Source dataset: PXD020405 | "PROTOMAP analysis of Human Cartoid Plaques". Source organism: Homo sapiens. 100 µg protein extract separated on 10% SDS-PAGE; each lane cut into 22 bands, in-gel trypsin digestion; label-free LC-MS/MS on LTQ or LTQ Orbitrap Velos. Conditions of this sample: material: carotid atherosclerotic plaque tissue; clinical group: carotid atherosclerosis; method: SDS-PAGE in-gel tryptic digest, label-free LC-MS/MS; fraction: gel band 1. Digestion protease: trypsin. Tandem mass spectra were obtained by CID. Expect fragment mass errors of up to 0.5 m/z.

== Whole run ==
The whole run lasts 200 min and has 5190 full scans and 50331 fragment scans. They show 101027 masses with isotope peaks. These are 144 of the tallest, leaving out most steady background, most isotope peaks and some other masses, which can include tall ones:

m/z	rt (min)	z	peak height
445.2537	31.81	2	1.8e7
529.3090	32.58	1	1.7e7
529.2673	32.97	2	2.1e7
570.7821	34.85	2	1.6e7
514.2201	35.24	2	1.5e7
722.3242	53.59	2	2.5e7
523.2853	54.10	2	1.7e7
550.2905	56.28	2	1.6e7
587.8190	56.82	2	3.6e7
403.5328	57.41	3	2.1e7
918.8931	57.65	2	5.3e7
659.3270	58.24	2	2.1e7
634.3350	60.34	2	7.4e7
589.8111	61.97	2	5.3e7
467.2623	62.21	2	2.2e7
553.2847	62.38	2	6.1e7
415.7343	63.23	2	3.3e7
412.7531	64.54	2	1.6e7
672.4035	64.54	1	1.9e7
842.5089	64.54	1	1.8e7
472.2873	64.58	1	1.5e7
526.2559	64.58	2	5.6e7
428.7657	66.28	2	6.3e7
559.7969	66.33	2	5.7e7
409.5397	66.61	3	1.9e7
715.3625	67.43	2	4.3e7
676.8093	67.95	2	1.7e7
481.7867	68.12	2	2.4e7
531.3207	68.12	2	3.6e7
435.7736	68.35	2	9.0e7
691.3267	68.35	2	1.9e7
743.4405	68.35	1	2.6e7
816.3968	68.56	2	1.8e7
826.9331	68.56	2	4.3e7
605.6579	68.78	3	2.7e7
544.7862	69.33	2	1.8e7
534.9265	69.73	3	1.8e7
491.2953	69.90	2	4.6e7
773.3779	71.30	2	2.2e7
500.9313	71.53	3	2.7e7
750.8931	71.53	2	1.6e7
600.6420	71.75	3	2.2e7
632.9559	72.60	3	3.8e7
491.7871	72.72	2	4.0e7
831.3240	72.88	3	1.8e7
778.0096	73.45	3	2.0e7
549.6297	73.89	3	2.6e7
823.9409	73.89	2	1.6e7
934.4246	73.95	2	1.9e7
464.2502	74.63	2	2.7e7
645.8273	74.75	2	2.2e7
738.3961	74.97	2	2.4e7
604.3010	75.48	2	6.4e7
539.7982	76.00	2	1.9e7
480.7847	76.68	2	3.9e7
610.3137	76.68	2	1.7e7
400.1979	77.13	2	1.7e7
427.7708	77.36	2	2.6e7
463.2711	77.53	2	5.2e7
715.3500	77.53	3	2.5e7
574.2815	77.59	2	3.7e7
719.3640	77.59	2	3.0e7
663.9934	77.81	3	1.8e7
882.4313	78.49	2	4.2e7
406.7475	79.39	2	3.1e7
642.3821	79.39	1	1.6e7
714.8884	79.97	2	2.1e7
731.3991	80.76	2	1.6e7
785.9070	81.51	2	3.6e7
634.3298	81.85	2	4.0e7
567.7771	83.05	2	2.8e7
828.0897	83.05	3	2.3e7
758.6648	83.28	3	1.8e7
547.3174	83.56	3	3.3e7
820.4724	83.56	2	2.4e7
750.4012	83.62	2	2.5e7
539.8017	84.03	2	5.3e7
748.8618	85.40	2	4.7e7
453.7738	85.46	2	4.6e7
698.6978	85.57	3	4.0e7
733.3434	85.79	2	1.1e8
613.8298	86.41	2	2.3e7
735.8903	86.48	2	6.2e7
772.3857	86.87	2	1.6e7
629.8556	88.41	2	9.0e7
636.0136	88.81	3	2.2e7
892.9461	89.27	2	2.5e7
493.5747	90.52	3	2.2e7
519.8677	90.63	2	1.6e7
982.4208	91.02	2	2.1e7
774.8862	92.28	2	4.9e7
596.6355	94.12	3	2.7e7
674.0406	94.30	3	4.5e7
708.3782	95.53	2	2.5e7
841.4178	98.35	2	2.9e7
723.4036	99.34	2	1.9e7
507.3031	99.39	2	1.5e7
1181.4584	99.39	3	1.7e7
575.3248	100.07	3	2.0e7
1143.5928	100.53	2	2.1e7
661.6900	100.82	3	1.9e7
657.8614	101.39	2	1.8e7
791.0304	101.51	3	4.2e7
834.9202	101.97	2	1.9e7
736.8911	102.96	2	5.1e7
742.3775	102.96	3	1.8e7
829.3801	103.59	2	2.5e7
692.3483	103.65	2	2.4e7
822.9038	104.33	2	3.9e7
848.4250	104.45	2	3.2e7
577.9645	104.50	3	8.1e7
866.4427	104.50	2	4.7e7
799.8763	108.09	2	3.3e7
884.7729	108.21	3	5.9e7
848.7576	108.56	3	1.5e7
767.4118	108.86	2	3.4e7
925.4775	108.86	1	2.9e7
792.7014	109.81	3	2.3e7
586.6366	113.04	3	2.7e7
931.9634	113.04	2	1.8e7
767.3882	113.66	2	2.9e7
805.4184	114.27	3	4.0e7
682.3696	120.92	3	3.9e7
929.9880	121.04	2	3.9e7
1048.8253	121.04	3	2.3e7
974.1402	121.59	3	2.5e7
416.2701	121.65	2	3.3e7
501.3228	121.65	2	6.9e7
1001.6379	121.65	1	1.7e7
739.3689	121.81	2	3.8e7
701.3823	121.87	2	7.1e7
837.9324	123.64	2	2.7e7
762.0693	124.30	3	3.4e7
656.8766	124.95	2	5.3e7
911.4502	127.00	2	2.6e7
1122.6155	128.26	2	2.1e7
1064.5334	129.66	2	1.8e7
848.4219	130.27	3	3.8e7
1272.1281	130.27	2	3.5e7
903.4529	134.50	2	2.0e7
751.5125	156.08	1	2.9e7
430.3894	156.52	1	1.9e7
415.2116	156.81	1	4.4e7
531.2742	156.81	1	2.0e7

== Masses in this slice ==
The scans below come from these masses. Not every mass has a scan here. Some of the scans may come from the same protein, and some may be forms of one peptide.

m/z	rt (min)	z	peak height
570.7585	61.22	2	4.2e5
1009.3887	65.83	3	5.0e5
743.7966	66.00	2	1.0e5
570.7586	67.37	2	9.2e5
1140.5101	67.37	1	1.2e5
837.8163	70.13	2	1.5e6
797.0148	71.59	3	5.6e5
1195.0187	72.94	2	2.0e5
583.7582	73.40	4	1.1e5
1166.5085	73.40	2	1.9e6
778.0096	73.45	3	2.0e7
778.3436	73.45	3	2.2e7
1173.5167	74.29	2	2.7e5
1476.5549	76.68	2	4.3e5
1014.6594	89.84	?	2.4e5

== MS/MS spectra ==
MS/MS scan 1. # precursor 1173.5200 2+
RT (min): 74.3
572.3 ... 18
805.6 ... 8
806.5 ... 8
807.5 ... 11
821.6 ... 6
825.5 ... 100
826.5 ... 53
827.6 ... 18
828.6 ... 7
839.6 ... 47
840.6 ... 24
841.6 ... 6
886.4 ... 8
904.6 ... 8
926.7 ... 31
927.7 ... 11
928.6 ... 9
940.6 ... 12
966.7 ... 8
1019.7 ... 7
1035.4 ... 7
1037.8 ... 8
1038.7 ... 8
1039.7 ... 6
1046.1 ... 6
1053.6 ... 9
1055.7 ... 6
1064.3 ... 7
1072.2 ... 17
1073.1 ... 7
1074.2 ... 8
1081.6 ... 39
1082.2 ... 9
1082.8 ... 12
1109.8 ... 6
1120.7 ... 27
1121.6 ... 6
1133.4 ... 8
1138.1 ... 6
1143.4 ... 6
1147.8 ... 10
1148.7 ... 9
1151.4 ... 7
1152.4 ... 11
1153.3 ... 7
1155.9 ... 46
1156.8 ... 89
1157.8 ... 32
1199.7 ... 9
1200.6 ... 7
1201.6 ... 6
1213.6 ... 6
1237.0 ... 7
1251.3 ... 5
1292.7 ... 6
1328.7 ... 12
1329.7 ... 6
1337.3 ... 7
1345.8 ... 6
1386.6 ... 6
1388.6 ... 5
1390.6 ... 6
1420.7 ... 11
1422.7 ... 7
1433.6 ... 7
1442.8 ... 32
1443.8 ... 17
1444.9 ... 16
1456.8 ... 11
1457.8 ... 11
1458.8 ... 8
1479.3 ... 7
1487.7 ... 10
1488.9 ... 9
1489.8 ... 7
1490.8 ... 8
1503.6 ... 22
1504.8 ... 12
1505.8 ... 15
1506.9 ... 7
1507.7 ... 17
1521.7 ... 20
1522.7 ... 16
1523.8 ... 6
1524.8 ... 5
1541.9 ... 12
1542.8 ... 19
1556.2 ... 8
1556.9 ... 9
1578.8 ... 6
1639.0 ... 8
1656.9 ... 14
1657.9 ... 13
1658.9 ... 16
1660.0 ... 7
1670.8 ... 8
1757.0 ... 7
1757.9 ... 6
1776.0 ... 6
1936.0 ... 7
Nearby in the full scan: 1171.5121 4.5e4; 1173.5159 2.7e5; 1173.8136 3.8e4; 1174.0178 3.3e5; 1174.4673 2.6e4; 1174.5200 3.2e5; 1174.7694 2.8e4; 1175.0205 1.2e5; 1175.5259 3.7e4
Hits:
  GQSGSC[Propionamide]VDVNEC[Carbamidomethyl]LTPGVC[Carbamidomethyl]AHGK (confidence 70%)
Ions assigned: 825.5 = y8, 826.5 = y8 isotope, 1442.8 = y13, 926.7 = y9, 1503.6 = b14-H2O, 1521.7 = b14, 572.3 = y5, 1443.8 = y13 isotope, 1072.2 = b20++ or y20-H2O++, 1522.7 = b14 isotope, 1658.9 = b16-NH3, 1656.9 = y15, 1657.9 = y15 isotope, 1328.7 = y12, 1541.9 = y14, 1420.7 = b13, 927.7 = y9 isotope, 807.5 = y8-H2O, 1147.8 = b11, 1199.7 = y11, 1148.7 = b11 isotope, 1037.8 = y19++, 904.6 = b9, 805.6 = b8, 886.4 = b9-H2O, 1757.0 = b17-H2O, 1660.0 = b16-NH3 isotope, 1200.6 = y11 isotope, 1329.7 = y12 isotope

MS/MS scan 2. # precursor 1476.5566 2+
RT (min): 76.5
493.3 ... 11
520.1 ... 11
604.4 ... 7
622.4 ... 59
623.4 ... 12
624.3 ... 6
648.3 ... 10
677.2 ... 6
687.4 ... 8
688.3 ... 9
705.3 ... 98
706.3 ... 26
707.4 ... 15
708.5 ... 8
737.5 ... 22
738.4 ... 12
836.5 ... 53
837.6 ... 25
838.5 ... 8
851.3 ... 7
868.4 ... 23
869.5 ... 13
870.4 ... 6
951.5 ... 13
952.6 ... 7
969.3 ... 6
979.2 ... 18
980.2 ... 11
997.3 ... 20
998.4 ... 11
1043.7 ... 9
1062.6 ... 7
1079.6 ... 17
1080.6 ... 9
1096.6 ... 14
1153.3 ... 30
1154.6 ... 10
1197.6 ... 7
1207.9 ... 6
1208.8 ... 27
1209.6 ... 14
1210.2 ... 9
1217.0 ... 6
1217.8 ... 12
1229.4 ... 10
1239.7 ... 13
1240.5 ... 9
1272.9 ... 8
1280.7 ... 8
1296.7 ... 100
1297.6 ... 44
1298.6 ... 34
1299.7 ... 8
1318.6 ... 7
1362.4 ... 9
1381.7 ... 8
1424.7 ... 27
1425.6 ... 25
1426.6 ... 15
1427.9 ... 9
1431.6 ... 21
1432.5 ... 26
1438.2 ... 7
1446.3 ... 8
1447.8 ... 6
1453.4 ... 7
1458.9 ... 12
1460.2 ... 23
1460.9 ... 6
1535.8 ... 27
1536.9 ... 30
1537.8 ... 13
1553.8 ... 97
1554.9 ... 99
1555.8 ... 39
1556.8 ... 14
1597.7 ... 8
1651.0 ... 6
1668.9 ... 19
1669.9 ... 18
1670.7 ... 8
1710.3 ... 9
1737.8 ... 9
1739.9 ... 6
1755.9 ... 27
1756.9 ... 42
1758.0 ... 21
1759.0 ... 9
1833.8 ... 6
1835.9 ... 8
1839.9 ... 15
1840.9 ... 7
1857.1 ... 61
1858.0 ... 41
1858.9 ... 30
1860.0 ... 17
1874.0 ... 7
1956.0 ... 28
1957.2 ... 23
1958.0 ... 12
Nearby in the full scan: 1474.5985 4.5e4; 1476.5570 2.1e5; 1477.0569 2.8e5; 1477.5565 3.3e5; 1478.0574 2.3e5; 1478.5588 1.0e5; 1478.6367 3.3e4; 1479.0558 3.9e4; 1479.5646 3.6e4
Hits:
  C[Pyro-carbamidomethyl]SC[Carbamidomethyl]EQGYEVTSDEKGC[Carbamidomethyl]QDVDEC[Carbamidomethyl]ASR (confidence 70%)
Ions assigned: 1296.7 = y11, 1554.9 = y13 isotope, 705.3 = b6, 1553.8 = y13, 1857.1 = y16, 622.4 = y5, 836.5 = y7, 1297.6 = y11 isotope, 1858.0 = y16 isotope, 1153.3 = y20++, 1956.0 = y17, 1755.9 = y15, 1424.7 = y12, 706.3 = b6 isotope, 837.6 = y7 isotope, 1425.6 = y12 isotope, 1957.2 = y17 isotope, 868.4 = b7, 737.5 = y6, 997.3 = b8, 1079.6 = y9, 1839.9 = y16-NH3, 1096.6 = b9, 951.5 = y8, 869.5 = b7 isotope, 1239.7 = y10, 738.4 = y6 isotope, 623.4 = y5 isotope, 998.4 = b8 isotope, 520.1 = b4, 493.3 = y4, 648.3 = b5, 1080.6 = y9 isotope, 1737.8 = y15-H2O, 688.3 = b6-NH3, 1240.5 = y10 isotope, 687.4 = b6-H2O, 1381.7 = b12-H2O, 1062.6 = y9-NH3, 1197.6 = b10, 1840.9 = y16-NH3 isotope, 851.3 = b7-NH3, 604.4 = y5-H2O, 952.6 = y8 isotope, 677.2 = a6, 1217.0 = y21++

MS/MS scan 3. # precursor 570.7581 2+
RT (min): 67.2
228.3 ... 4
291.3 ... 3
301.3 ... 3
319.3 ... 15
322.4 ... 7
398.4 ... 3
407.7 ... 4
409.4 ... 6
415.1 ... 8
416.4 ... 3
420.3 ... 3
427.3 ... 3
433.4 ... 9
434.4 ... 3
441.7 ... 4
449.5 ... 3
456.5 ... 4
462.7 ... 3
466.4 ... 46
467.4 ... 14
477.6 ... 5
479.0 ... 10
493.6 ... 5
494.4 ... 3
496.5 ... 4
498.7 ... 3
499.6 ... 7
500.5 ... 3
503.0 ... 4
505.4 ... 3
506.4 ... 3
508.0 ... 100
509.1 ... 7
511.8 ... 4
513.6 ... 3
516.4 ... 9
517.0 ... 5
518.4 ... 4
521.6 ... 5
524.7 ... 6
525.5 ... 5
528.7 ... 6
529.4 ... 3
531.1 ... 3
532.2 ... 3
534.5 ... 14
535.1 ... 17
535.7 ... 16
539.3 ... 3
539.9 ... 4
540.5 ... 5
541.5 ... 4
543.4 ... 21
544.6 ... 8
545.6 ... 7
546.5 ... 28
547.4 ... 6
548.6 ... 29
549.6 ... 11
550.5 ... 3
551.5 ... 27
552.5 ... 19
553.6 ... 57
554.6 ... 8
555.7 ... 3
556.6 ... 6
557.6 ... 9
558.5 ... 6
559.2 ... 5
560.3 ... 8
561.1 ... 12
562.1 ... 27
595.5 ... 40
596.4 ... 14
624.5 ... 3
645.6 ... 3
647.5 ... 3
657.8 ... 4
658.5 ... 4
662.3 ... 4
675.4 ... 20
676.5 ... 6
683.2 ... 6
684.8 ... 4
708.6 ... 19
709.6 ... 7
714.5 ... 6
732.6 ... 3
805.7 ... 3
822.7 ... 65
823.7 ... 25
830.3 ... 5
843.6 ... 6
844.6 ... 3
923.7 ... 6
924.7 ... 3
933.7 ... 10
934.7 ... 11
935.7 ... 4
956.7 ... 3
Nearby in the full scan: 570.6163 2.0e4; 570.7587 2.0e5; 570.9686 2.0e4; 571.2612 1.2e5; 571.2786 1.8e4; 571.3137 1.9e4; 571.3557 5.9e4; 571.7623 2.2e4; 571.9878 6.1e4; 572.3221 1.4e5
Hits:
  [Carbamidomethyl]-C[Carbamidomethyl]TNLEGSFR (confidence 85%)
Ions assigned: 822.7 = y7, 466.4 = y4, 595.5 = y5, 546.5 = b4, 562.1 = precursor-H2O++, 823.7 = y7 isotope, 675.4 = b5, 708.6 = y6, 319.3 = b2, 596.4 = y5 isotope, 467.4 = y4 isotope, 433.4 = b3, 322.4 = y2, 709.6 = y6 isotope, 923.7 = y8, 409.4 = y3, 676.5 = b5 isotope, 547.4 = b4 isotope, 714.5 = b6-H2O, 658.5 = b5-NH3, 291.3 = a2, 924.7 = y8 isotope, 301.3 = b2-H2O, 434.4 = b3 isotope

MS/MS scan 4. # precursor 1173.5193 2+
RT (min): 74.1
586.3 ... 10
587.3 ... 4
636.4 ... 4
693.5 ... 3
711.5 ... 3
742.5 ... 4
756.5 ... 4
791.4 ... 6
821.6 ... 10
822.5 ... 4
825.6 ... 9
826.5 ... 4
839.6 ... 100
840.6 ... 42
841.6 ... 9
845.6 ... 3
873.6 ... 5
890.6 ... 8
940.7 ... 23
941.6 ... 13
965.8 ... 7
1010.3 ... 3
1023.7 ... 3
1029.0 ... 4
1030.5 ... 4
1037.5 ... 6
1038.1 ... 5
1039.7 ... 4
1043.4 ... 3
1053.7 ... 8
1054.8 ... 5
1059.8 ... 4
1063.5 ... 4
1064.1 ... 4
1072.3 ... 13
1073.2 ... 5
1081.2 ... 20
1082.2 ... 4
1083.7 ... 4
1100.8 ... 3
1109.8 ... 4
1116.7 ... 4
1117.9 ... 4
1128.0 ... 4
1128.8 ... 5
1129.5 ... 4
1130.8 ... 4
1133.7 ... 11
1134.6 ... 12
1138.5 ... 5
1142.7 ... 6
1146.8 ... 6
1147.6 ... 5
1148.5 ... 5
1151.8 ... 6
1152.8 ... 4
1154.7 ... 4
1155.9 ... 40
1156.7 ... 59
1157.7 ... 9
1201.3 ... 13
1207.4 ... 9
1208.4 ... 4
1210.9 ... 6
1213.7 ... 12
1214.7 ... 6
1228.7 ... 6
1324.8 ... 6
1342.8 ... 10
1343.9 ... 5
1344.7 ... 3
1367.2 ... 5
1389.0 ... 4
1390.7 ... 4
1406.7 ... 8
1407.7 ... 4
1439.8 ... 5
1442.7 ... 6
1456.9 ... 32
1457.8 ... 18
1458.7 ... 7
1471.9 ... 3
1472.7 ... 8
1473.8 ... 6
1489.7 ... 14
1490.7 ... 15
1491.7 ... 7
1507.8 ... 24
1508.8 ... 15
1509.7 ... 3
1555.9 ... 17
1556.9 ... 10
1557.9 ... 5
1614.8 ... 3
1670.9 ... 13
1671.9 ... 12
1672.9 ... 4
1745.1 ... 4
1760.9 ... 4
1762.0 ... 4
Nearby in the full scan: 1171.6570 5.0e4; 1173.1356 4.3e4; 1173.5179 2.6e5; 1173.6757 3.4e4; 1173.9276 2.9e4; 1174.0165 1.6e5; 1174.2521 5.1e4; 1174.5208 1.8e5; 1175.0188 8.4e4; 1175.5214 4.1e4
Hits:
  GQSGSC[Carbamidomethyl]VDVNEC[Carbamidomethyl]LTPGVC[Propionamide]AHGK (confidence 70%)
Ions assigned: 839.6 = y8, 840.6 = y8 isotope, 1456.9 = y13, 1507.8 = b14, 940.7 = y9, 1081.2 = y20++, 1457.8 = y13 isotope, 1555.9 = y14, 1490.7 = b14-NH3, 1508.8 = b14 isotope, 1489.7 = b14-H2O, 1670.9 = y15, 941.6 = y9 isotope, 1072.3 = b20++ or y20-H2O++, 1671.9 = y15 isotope, 1213.7 = y11, 1133.7 = b11, 821.6 = y8-H2O, 1342.8 = y12, 586.3 = y5, 1556.9 = y14 isotope, 1053.7 = y10, 890.6 = b9, 1406.7 = b13, 1491.7 = b14-NH3 isotope, 791.4 = b8, 1214.7 = y11 isotope, 1324.8 = y12-H2O, 1439.8 = y13-NH3, 1343.9 = y12 isotope, 1054.8 = y10 isotope, 873.6 = b9-NH3, 1762.0 = b17 isotope, 1407.7 = b13 isotope, 742.5 = y7, 1760.9 = b17, 1116.7 = b11-NH3, 587.3 = y5 isotope

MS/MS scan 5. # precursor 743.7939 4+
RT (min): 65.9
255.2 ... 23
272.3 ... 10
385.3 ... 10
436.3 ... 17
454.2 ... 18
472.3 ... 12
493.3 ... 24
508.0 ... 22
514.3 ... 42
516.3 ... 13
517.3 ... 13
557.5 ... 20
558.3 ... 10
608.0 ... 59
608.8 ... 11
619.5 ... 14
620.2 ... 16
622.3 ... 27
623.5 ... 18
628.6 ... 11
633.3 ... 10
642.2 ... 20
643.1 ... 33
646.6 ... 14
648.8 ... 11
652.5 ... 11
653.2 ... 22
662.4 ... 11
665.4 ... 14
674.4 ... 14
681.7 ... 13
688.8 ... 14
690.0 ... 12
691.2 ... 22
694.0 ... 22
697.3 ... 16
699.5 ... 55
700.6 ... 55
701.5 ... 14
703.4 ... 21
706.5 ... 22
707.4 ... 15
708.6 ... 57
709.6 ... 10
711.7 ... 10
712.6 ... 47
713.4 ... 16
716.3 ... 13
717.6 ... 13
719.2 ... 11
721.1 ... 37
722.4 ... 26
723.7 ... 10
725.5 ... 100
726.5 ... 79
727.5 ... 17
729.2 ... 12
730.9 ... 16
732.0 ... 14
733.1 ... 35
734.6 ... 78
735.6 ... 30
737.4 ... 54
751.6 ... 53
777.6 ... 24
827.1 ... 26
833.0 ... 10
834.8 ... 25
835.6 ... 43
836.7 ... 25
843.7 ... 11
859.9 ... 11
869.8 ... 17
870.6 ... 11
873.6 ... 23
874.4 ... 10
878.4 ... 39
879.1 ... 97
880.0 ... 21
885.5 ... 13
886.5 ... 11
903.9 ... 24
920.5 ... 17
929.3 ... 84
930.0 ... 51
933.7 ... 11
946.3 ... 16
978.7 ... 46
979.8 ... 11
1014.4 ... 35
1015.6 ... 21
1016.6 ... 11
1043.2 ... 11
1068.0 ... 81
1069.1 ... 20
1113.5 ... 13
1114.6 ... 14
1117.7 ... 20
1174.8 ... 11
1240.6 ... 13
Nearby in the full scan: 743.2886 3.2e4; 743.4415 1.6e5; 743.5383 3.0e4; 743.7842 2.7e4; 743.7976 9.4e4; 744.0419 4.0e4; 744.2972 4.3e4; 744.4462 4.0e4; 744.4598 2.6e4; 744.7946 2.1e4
Hits:
  C[Carbamidomethyl]SC[Carbamidomethyl]EQGYEVTSDEKGC[Carbamidomethyl]QDVDEC[Carbamidomethyl]ASR as its M+3 isotope (confidence 98%)
Ions assigned: 929.3 = y16++, 708.6 = b12++, 737.4 = y6, 978.7 = y17++, 878.4 = y15++, 1014.4 = b8, 622.3 = y5, 722.4 = b6, 834.8 = y14++, 493.3 = y4, 777.6 = y13++, 1015.6 = b8 isotope, 1113.5 = b9, 1174.8 = b20++, 1043.2 = y18++

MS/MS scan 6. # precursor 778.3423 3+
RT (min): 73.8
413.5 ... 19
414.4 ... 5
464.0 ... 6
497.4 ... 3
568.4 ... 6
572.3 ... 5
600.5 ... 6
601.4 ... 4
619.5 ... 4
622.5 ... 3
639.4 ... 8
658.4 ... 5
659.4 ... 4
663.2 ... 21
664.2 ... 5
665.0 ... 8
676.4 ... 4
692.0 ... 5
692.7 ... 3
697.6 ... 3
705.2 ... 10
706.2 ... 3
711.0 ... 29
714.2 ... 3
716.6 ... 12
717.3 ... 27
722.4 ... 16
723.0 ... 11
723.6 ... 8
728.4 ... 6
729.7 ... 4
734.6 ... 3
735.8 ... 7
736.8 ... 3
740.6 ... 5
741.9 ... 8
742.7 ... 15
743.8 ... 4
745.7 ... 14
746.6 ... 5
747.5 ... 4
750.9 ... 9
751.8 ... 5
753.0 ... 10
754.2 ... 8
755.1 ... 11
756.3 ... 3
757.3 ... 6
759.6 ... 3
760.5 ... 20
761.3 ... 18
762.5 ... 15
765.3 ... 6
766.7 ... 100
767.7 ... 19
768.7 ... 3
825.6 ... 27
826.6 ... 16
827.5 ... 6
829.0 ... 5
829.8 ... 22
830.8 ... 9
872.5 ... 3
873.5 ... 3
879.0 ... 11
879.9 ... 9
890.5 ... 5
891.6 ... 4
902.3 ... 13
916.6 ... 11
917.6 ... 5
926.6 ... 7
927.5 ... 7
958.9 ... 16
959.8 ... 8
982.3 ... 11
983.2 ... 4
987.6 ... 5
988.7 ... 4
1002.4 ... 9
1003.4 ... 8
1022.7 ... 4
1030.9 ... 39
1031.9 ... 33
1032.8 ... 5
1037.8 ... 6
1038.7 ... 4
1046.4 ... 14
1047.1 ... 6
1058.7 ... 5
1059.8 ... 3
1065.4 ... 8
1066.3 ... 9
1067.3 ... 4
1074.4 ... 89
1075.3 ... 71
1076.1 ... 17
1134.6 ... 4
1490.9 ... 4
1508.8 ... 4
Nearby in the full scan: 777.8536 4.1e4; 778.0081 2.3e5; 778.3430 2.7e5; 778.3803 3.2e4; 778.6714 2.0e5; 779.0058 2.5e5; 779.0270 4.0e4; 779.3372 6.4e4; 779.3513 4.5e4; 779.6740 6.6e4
Hits:
  GQSGSC[Carbamidomethyl]VDVN[Deamidated]EC[Carbamidomethyl]LTPGVC[Carbamidomethyl]AHGK (confidence 90%)
Ions assigned: 1074.4 = y20++, 1030.9 = y19++, 825.6 = y8, 829.8 = y15++, 413.5 = y8++, 722.4 = y13++, 958.9 = y17++, 826.6 = y8 isotope, 879.0 = y16++, 755.1 = b14++, 1002.4 = y18++, 665.0 = y12++, 728.4 = y7, 572.3 = y5, 890.5 = b9, 676.4 = b7, 1134.6 = b11

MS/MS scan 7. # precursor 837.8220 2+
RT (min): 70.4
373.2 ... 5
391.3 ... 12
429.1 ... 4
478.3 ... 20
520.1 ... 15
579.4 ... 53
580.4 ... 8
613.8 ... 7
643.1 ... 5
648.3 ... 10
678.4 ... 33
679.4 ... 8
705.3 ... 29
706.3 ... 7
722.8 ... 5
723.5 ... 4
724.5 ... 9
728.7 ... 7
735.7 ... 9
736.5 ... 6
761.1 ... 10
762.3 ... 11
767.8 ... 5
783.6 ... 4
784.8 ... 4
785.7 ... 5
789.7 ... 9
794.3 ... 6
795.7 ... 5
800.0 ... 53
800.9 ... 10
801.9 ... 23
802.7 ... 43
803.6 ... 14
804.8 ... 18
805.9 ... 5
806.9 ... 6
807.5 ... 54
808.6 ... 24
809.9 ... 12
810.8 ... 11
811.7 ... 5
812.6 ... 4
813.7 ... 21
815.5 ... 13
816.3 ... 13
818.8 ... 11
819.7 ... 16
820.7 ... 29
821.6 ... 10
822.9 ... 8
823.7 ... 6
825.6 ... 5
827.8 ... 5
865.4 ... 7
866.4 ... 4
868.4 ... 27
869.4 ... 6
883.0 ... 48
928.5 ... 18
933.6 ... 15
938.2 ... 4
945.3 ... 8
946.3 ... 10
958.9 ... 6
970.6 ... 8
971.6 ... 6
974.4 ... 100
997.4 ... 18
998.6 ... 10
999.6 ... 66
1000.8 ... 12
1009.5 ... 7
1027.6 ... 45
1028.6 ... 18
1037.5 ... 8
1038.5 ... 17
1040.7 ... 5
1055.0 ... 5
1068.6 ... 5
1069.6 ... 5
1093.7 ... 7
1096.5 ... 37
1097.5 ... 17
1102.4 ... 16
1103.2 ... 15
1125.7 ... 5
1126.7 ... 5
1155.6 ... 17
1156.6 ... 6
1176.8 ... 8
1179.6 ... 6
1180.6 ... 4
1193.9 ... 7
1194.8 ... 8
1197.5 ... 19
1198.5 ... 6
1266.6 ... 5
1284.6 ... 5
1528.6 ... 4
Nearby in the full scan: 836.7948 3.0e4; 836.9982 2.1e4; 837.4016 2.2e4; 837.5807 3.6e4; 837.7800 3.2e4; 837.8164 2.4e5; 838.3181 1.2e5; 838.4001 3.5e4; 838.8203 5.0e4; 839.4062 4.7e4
Hits:
  C[Pyro-carbamidomethyl]SC[Carbamidomethyl]EQGYEVTSDEK (confidence 75%)
Ions assigned: 807.5 = y7, 579.4 = y5, 1027.6 = y9, 1096.5 = b9, 678.4 = y6, 705.3 = b6, 868.4 = b7, 808.6 = y7 isotope, 478.3 = y4, 1197.5 = b10, 997.4 = b8, 1028.6 = y9 isotope, 1155.6 = y10, 1097.5 = b9 isotope, 520.1 = b4, 391.3 = y3 or b3, 648.3 = b5, 998.6 = b8 isotope, 970.6 = y8, 679.4 = y6 isotope, 580.4 = y5 isotope, 1009.5 = y9-H2O, 706.3 = b6 isotope, 1156.6 = y10 isotope, 1179.6 = b10-H2O, 971.6 = y8 isotope, 869.4 = b7 isotope, 1198.5 = b10 isotope, 373.2 = b3-H2O, 1528.6 = b13

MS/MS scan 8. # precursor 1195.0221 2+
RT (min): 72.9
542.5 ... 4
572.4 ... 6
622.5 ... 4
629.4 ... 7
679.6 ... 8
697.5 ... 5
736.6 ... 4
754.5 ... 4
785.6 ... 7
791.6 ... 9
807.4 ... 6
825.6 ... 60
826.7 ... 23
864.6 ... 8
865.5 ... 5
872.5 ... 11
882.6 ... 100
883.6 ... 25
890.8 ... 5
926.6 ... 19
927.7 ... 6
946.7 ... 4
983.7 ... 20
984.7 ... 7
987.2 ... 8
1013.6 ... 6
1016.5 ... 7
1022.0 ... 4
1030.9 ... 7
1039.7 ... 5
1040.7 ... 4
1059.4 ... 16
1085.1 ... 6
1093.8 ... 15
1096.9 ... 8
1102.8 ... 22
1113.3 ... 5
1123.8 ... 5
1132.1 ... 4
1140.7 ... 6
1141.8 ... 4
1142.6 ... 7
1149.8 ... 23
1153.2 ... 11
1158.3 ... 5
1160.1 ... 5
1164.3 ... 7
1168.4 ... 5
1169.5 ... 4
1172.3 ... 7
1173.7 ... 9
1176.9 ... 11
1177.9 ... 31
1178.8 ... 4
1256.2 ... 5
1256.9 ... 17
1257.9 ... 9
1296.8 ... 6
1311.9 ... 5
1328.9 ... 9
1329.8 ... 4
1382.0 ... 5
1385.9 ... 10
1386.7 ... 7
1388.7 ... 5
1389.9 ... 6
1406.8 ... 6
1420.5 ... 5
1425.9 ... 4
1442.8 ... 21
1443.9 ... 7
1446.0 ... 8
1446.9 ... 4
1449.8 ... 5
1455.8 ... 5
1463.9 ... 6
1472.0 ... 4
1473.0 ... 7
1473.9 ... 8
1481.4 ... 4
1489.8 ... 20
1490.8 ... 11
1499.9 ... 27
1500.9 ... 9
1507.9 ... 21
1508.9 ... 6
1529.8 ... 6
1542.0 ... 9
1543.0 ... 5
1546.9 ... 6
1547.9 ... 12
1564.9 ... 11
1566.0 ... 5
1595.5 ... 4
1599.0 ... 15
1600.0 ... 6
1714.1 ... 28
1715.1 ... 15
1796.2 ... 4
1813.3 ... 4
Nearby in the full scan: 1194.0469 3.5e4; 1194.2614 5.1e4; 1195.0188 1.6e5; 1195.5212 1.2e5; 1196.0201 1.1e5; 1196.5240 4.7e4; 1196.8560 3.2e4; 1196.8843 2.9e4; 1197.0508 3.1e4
Hits:
  GQSGSC[Carbamidomethyl]VDVNEC[Carbamidomethyl]LTPGVC[Carbamidomethyl]AH[Carbamidomethyl]GK (confidence 65%)
Ions assigned: 882.6 = y8, 1714.1 = y15, 1499.9 = y13, 883.6 = y8 isotope, 1102.8 = y20++, 1507.9 = b14, 1489.8 = b14-H2O, 983.7 = y9, 1256.9 = y11, 1059.4 = y19++, 1093.8 = b20++ or y20-H2O++, 1599.0 = y14, 1715.1 = y15 isotope, 872.5 = b9-H2O, 1385.9 = y12, 1500.9 = y13 isotope, 1257.9 = y11 isotope, 791.6 = b8, 864.6 = y8-H2O, 987.2 = y17++, 1096.9 = y10, 984.7 = y9 isotope, 629.4 = y5, 785.6 = y7, 1386.7 = y12 isotope, 1600.0 = y14 isotope, 1508.9 = b14 isotope, 1406.8 = b13

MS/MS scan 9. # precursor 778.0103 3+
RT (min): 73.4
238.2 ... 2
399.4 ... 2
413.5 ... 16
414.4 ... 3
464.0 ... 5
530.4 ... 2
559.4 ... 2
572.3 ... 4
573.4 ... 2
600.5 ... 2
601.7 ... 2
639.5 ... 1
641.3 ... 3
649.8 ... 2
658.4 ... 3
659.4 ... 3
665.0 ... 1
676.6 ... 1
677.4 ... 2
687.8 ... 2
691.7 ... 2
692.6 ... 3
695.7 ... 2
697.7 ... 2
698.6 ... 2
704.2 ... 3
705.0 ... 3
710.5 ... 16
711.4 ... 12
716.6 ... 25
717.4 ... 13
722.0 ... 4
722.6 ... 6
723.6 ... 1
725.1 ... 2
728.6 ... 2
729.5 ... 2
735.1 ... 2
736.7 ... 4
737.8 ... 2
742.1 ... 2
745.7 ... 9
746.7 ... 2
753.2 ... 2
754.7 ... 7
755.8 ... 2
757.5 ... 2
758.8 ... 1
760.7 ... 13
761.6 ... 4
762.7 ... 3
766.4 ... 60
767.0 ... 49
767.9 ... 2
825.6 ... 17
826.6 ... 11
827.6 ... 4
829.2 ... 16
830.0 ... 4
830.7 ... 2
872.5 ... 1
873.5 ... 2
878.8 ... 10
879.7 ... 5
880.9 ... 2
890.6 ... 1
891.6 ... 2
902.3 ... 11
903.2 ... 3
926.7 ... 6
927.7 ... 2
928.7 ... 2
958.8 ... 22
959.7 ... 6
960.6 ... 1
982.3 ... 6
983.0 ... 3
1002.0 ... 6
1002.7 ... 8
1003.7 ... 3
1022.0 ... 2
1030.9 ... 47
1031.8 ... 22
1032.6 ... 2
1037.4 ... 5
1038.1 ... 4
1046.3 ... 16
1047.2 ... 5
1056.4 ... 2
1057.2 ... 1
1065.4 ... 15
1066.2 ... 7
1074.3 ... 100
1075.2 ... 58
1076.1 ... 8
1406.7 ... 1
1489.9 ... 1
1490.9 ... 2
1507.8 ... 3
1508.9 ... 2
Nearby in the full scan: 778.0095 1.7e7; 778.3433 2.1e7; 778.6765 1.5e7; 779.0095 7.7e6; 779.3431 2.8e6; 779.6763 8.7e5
Against scan 6, the neutral mass is about 1.00 Da lighter. Shared peaks include scan 6's y8, y8++, y13++, y16++, y17++, y18++, y19++ and y20++.
Hits:
  GQSGSC[Carbamidomethyl]VDVNEC[Carbamidomethyl]LTPGVC[Carbamidomethyl]AHGK (confidence 99%)
Ions assigned: 1074.3 = y20++, 1030.9 = y19++, 716.6 = y20+++, 958.8 = y17++, 825.6 = y8, 829.2 = y15++, 413.5 = y8++, 826.6 = y8 isotope, 878.8 = y16++, 1002.0 = y18++, 722.0 = y13++, 572.3 = y5, 1507.8 = b14, 1508.9 = b14 isotope, 573.4 = y5 isotope

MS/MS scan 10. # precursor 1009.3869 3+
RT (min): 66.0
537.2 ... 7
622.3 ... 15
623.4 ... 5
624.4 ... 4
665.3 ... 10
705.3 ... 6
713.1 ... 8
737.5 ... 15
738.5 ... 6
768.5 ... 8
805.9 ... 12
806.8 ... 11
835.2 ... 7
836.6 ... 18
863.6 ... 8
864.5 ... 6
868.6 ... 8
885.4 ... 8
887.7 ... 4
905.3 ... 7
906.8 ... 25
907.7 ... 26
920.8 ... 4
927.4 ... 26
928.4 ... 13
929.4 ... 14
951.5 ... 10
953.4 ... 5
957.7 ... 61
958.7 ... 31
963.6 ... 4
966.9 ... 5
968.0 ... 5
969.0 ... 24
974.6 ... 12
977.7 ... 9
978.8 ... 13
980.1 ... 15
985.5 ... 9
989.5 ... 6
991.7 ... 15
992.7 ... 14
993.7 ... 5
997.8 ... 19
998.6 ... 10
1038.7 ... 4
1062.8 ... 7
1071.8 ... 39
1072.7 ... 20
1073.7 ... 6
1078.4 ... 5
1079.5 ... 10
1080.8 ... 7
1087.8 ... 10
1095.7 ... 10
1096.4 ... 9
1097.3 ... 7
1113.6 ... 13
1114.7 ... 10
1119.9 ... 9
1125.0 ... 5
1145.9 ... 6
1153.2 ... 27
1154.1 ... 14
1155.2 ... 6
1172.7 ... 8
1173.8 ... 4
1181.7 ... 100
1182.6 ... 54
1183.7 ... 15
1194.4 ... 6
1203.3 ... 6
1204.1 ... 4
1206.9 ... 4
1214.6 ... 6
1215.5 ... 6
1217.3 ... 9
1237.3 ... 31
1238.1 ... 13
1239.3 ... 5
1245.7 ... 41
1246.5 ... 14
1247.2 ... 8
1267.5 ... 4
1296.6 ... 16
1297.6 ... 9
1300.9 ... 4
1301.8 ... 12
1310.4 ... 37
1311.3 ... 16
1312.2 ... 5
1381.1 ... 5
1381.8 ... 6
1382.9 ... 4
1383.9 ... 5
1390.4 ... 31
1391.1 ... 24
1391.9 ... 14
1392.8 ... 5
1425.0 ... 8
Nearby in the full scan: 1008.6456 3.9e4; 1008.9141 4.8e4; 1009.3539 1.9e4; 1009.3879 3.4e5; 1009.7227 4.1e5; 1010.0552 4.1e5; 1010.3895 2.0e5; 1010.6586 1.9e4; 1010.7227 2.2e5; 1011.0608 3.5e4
Hits:
  C[Carbamidomethyl]SC[Carbamidomethyl]EQGYEVTSDE[Carbamidomethyl]KGC[Carbamidomethyl]QDVDEC[Carbamidomethyl]ASR (confidence 60%)
  C[Carbamidomethyl]SC[Carbamidomethyl]EQGYEVTSD[Carbamidomethyl]EKGC[Carbamidomethyl]QDVDEC[Carbamidomethyl]ASR (confidence 10%)
Ions assigned, assuming the first: 1181.7 = y20++, 957.7 = y16++, 1245.7 = y21++, 1071.8 = y18++, 1310.4 = y22++, 1390.4 = y23++, 1153.2 = y19++, 927.4 = y23+++, 836.6 = y7, 1296.6 = y11, 622.3 = y5, 737.5 = y6, 1113.6 = b9, 805.9 = y13++, 974.6 = b16++, 1079.5 = y9, 1114.7 = b9 isotope, 951.5 = y8, 665.3 = b5, 1297.6 = y11 isotope, 863.6 = y14++, 885.4 = b7, 713.1 = y12++, 537.2 = b4, 1214.6 = b10, 705.3 = b6-NH3, 738.5 = y6 isotope, 1215.5 = b10 isotope, 623.4 = y5 isotope, 1267.5 = b21++, 1038.7 = b17++

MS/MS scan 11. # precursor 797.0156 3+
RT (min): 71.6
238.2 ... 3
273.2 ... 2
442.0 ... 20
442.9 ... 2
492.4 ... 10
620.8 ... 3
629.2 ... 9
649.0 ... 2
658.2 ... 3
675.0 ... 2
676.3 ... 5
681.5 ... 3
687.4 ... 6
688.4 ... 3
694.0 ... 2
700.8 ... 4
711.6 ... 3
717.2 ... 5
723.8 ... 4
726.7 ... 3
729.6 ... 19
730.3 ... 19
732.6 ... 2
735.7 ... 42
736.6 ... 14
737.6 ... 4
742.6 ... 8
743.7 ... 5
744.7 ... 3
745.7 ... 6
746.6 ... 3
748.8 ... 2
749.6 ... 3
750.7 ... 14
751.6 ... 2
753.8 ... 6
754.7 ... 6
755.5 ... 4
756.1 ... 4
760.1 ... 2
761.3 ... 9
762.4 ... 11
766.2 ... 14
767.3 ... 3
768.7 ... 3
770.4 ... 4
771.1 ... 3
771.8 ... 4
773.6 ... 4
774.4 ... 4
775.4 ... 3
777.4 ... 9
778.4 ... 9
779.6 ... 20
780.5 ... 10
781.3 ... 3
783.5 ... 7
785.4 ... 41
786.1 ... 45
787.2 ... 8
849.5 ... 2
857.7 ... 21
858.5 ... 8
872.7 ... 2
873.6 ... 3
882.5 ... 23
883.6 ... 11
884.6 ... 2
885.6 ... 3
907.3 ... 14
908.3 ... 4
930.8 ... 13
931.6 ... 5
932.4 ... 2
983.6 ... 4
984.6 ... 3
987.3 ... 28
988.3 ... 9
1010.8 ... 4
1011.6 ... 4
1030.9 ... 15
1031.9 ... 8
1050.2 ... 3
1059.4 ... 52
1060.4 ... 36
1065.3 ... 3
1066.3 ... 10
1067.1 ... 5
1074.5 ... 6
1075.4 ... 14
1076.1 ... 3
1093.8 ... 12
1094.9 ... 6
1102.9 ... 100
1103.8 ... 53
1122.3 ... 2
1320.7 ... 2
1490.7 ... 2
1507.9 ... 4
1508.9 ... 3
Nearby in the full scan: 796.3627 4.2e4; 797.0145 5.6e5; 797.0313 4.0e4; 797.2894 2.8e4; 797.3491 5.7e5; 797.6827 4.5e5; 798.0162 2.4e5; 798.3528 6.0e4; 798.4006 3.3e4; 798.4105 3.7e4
Compared with scan 9, the neutral mass is about 57.02 Da heavier. Moved by the same mass, divided by the ion's charge: scan 9's y5 to 629.2, y8 to 882.5, y8++ to 442.0, y13++ to 750.7, y15++ to 857.7.
Hits:
  GQSGSC[Carbamidomethyl]VDVNEC[Carbamidomethyl]LTPGVC[Carbamidomethyl]AH[Carbamidomethyl]GK (confidence 70%)
Ions assigned: 1102.9 = y20++, 1059.4 = y19++, 735.7 = y20+++, 785.4 = y7, 882.5 = y8, 857.7 = y15++, 442.0 = y8++, 1030.9 = y18++, 907.3 = y16++, 750.7 = y13++, 1093.8 = b20++ or y20-H2O++, 883.6 = y8 isotope, 492.4 = y9++, 629.2 = y5, 778.4 = y21+++, 676.3 = b7, 983.6 = y9, 984.6 = y9 isotope, 273.2 = b3

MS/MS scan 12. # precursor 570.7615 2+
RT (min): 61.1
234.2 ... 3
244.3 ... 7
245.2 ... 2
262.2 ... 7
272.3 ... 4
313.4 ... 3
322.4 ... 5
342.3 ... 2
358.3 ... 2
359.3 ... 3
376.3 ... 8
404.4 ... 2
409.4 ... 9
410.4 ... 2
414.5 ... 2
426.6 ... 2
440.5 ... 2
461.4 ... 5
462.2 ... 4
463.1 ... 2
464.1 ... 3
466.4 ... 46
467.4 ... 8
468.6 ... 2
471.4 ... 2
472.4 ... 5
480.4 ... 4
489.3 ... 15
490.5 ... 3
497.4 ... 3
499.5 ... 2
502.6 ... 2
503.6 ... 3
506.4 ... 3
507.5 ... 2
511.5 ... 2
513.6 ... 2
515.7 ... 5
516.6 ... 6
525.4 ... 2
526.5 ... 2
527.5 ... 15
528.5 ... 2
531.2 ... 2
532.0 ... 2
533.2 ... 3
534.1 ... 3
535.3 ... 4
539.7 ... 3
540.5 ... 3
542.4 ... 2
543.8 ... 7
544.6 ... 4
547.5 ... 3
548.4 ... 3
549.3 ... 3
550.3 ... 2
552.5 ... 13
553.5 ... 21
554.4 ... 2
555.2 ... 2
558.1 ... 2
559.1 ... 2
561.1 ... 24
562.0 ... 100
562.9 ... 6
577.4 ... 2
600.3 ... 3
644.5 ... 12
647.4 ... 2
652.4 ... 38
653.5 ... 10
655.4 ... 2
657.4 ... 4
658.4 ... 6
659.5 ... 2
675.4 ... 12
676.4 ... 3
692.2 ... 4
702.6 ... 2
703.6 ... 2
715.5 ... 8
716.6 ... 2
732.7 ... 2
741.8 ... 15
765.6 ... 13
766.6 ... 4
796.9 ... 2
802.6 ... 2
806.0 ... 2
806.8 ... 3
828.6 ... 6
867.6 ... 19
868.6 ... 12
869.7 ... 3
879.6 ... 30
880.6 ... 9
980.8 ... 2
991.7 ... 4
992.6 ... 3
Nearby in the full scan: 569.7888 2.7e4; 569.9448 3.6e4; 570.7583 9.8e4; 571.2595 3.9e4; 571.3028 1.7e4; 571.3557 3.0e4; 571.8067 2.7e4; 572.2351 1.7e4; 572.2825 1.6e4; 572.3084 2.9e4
The same precursor as scan 3, but 6 min earlier. A modification may sit on another residue here, which would move the fragments between the two sites. Recurring here: scan 3's b5, y2, y3 and y4.
Hits:
  C[Carbamidomethyl]TNLE[Carbamidomethyl]GSFR (confidence 90%)
Ions assigned: 562.0 = precursor-H2O++, 466.4 = y4, 652.4 = y5, 879.6 = y7, 489.3 = b4, 765.6 = y6, 675.4 = b5, 653.5 = y5 isotope, 880.6 = y7 isotope, 409.4 = y3, 467.4 = y4 isotope, 376.3 = b3, 244.3 = b2-H2O, 262.2 = b2, 658.4 = b5-NH3, 322.4 = y2, 472.4 = b4-NH3, 766.6 = y6 isotope, 657.4 = b5-H2O, 490.5 = b4 isotope, 676.4 = b5 isotope, 234.2 = a2, 359.3 = b3-NH3, 659.5 = b5-NH3 isotope, 410.4 = y3 isotope

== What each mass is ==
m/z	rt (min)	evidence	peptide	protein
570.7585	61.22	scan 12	C[Carbamidomethyl]TNLE[Carbamidomethyl]GSFR	LTBP2
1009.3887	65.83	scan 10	C[Carbamidomethyl]SC[Carbamidomethyl]EQGYEVTSDE[Carbamidomethyl]KGC[Carbamidomethyl]QDVDEC[Carbamidomethyl]ASR (uncertain)	LTBP2, if the peptide is right
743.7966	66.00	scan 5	C[Carbamidomethyl]SC[Carbamidomethyl]EQGYEVTSDEKGC[Carbamidomethyl]QDVDEC[Carbamidomethyl]ASR as its M+3 isotope	LTBP2
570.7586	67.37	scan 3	[Carbamidomethyl]-C[Carbamidomethyl]TNLEGSFR	LTBP2
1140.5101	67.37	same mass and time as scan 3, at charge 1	[Carbamidomethyl]-C[Carbamidomethyl]TNLEGSFR	LTBP2
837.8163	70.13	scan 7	C[Pyro-carbamidomethyl]SC[Carbamidomethyl]EQGYEVTSDEK (uncertain)	LTBP2, if the peptide is right
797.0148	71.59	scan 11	GQSGSC[Carbamidomethyl]VDVNEC[Carbamidomethyl]LTPGVC[Carbamidomethyl]AH[Carbamidomethyl]GK (uncertain)	LTBP2, if the peptide is right
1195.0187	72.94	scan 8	GQSGSC[Carbamidomethyl]VDVNEC[Carbamidomethyl]LTPGVC[Carbamidomethyl]AH[Carbamidomethyl]GK (uncertain)	LTBP2, if the peptide is right
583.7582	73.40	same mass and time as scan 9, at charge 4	GQSGSC[Carbamidomethyl]VDVNEC[Carbamidomethyl]LTPGVC[Carbamidomethyl]AHGK	LTBP2
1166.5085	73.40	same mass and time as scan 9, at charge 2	GQSGSC[Carbamidomethyl]VDVNEC[Carbamidomethyl]LTPGVC[Carbamidomethyl]AHGK	LTBP2
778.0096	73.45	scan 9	GQSGSC[Carbamidomethyl]VDVNEC[Carbamidomethyl]LTPGVC[Carbamidomethyl]AHGK	LTBP2
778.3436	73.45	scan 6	GQSGSC[Carbamidomethyl]VDVN[Deamidated]EC[Carbamidomethyl]LTPGVC[Carbamidomethyl]AHGK	LTBP2
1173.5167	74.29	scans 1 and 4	GQSGSC[Carbamidomethyl]VDVNEC[Carbamidomethyl]LTPGVC[Propionamide]AHGK (uncertain)	LTBP2, if the peptide is right
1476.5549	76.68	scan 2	C[Pyro-carbamidomethyl]SC[Carbamidomethyl]EQGYEVTSDEKGC[Carbamidomethyl]QDVDEC[Carbamidomethyl]ASR (uncertain)	LTBP2, if the peptide is right
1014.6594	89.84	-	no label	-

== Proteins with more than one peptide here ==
- Scans 3, 5, 6, 9 and 12: 3 peptides of Latent-transforming growth factor beta-binding protein 2 (LTBP2, Q14767). These scans cover residues 1003-1058 of its 1821 residues. Scans 1, 2, 4, 7, 8, 10 and 11 may belong here too.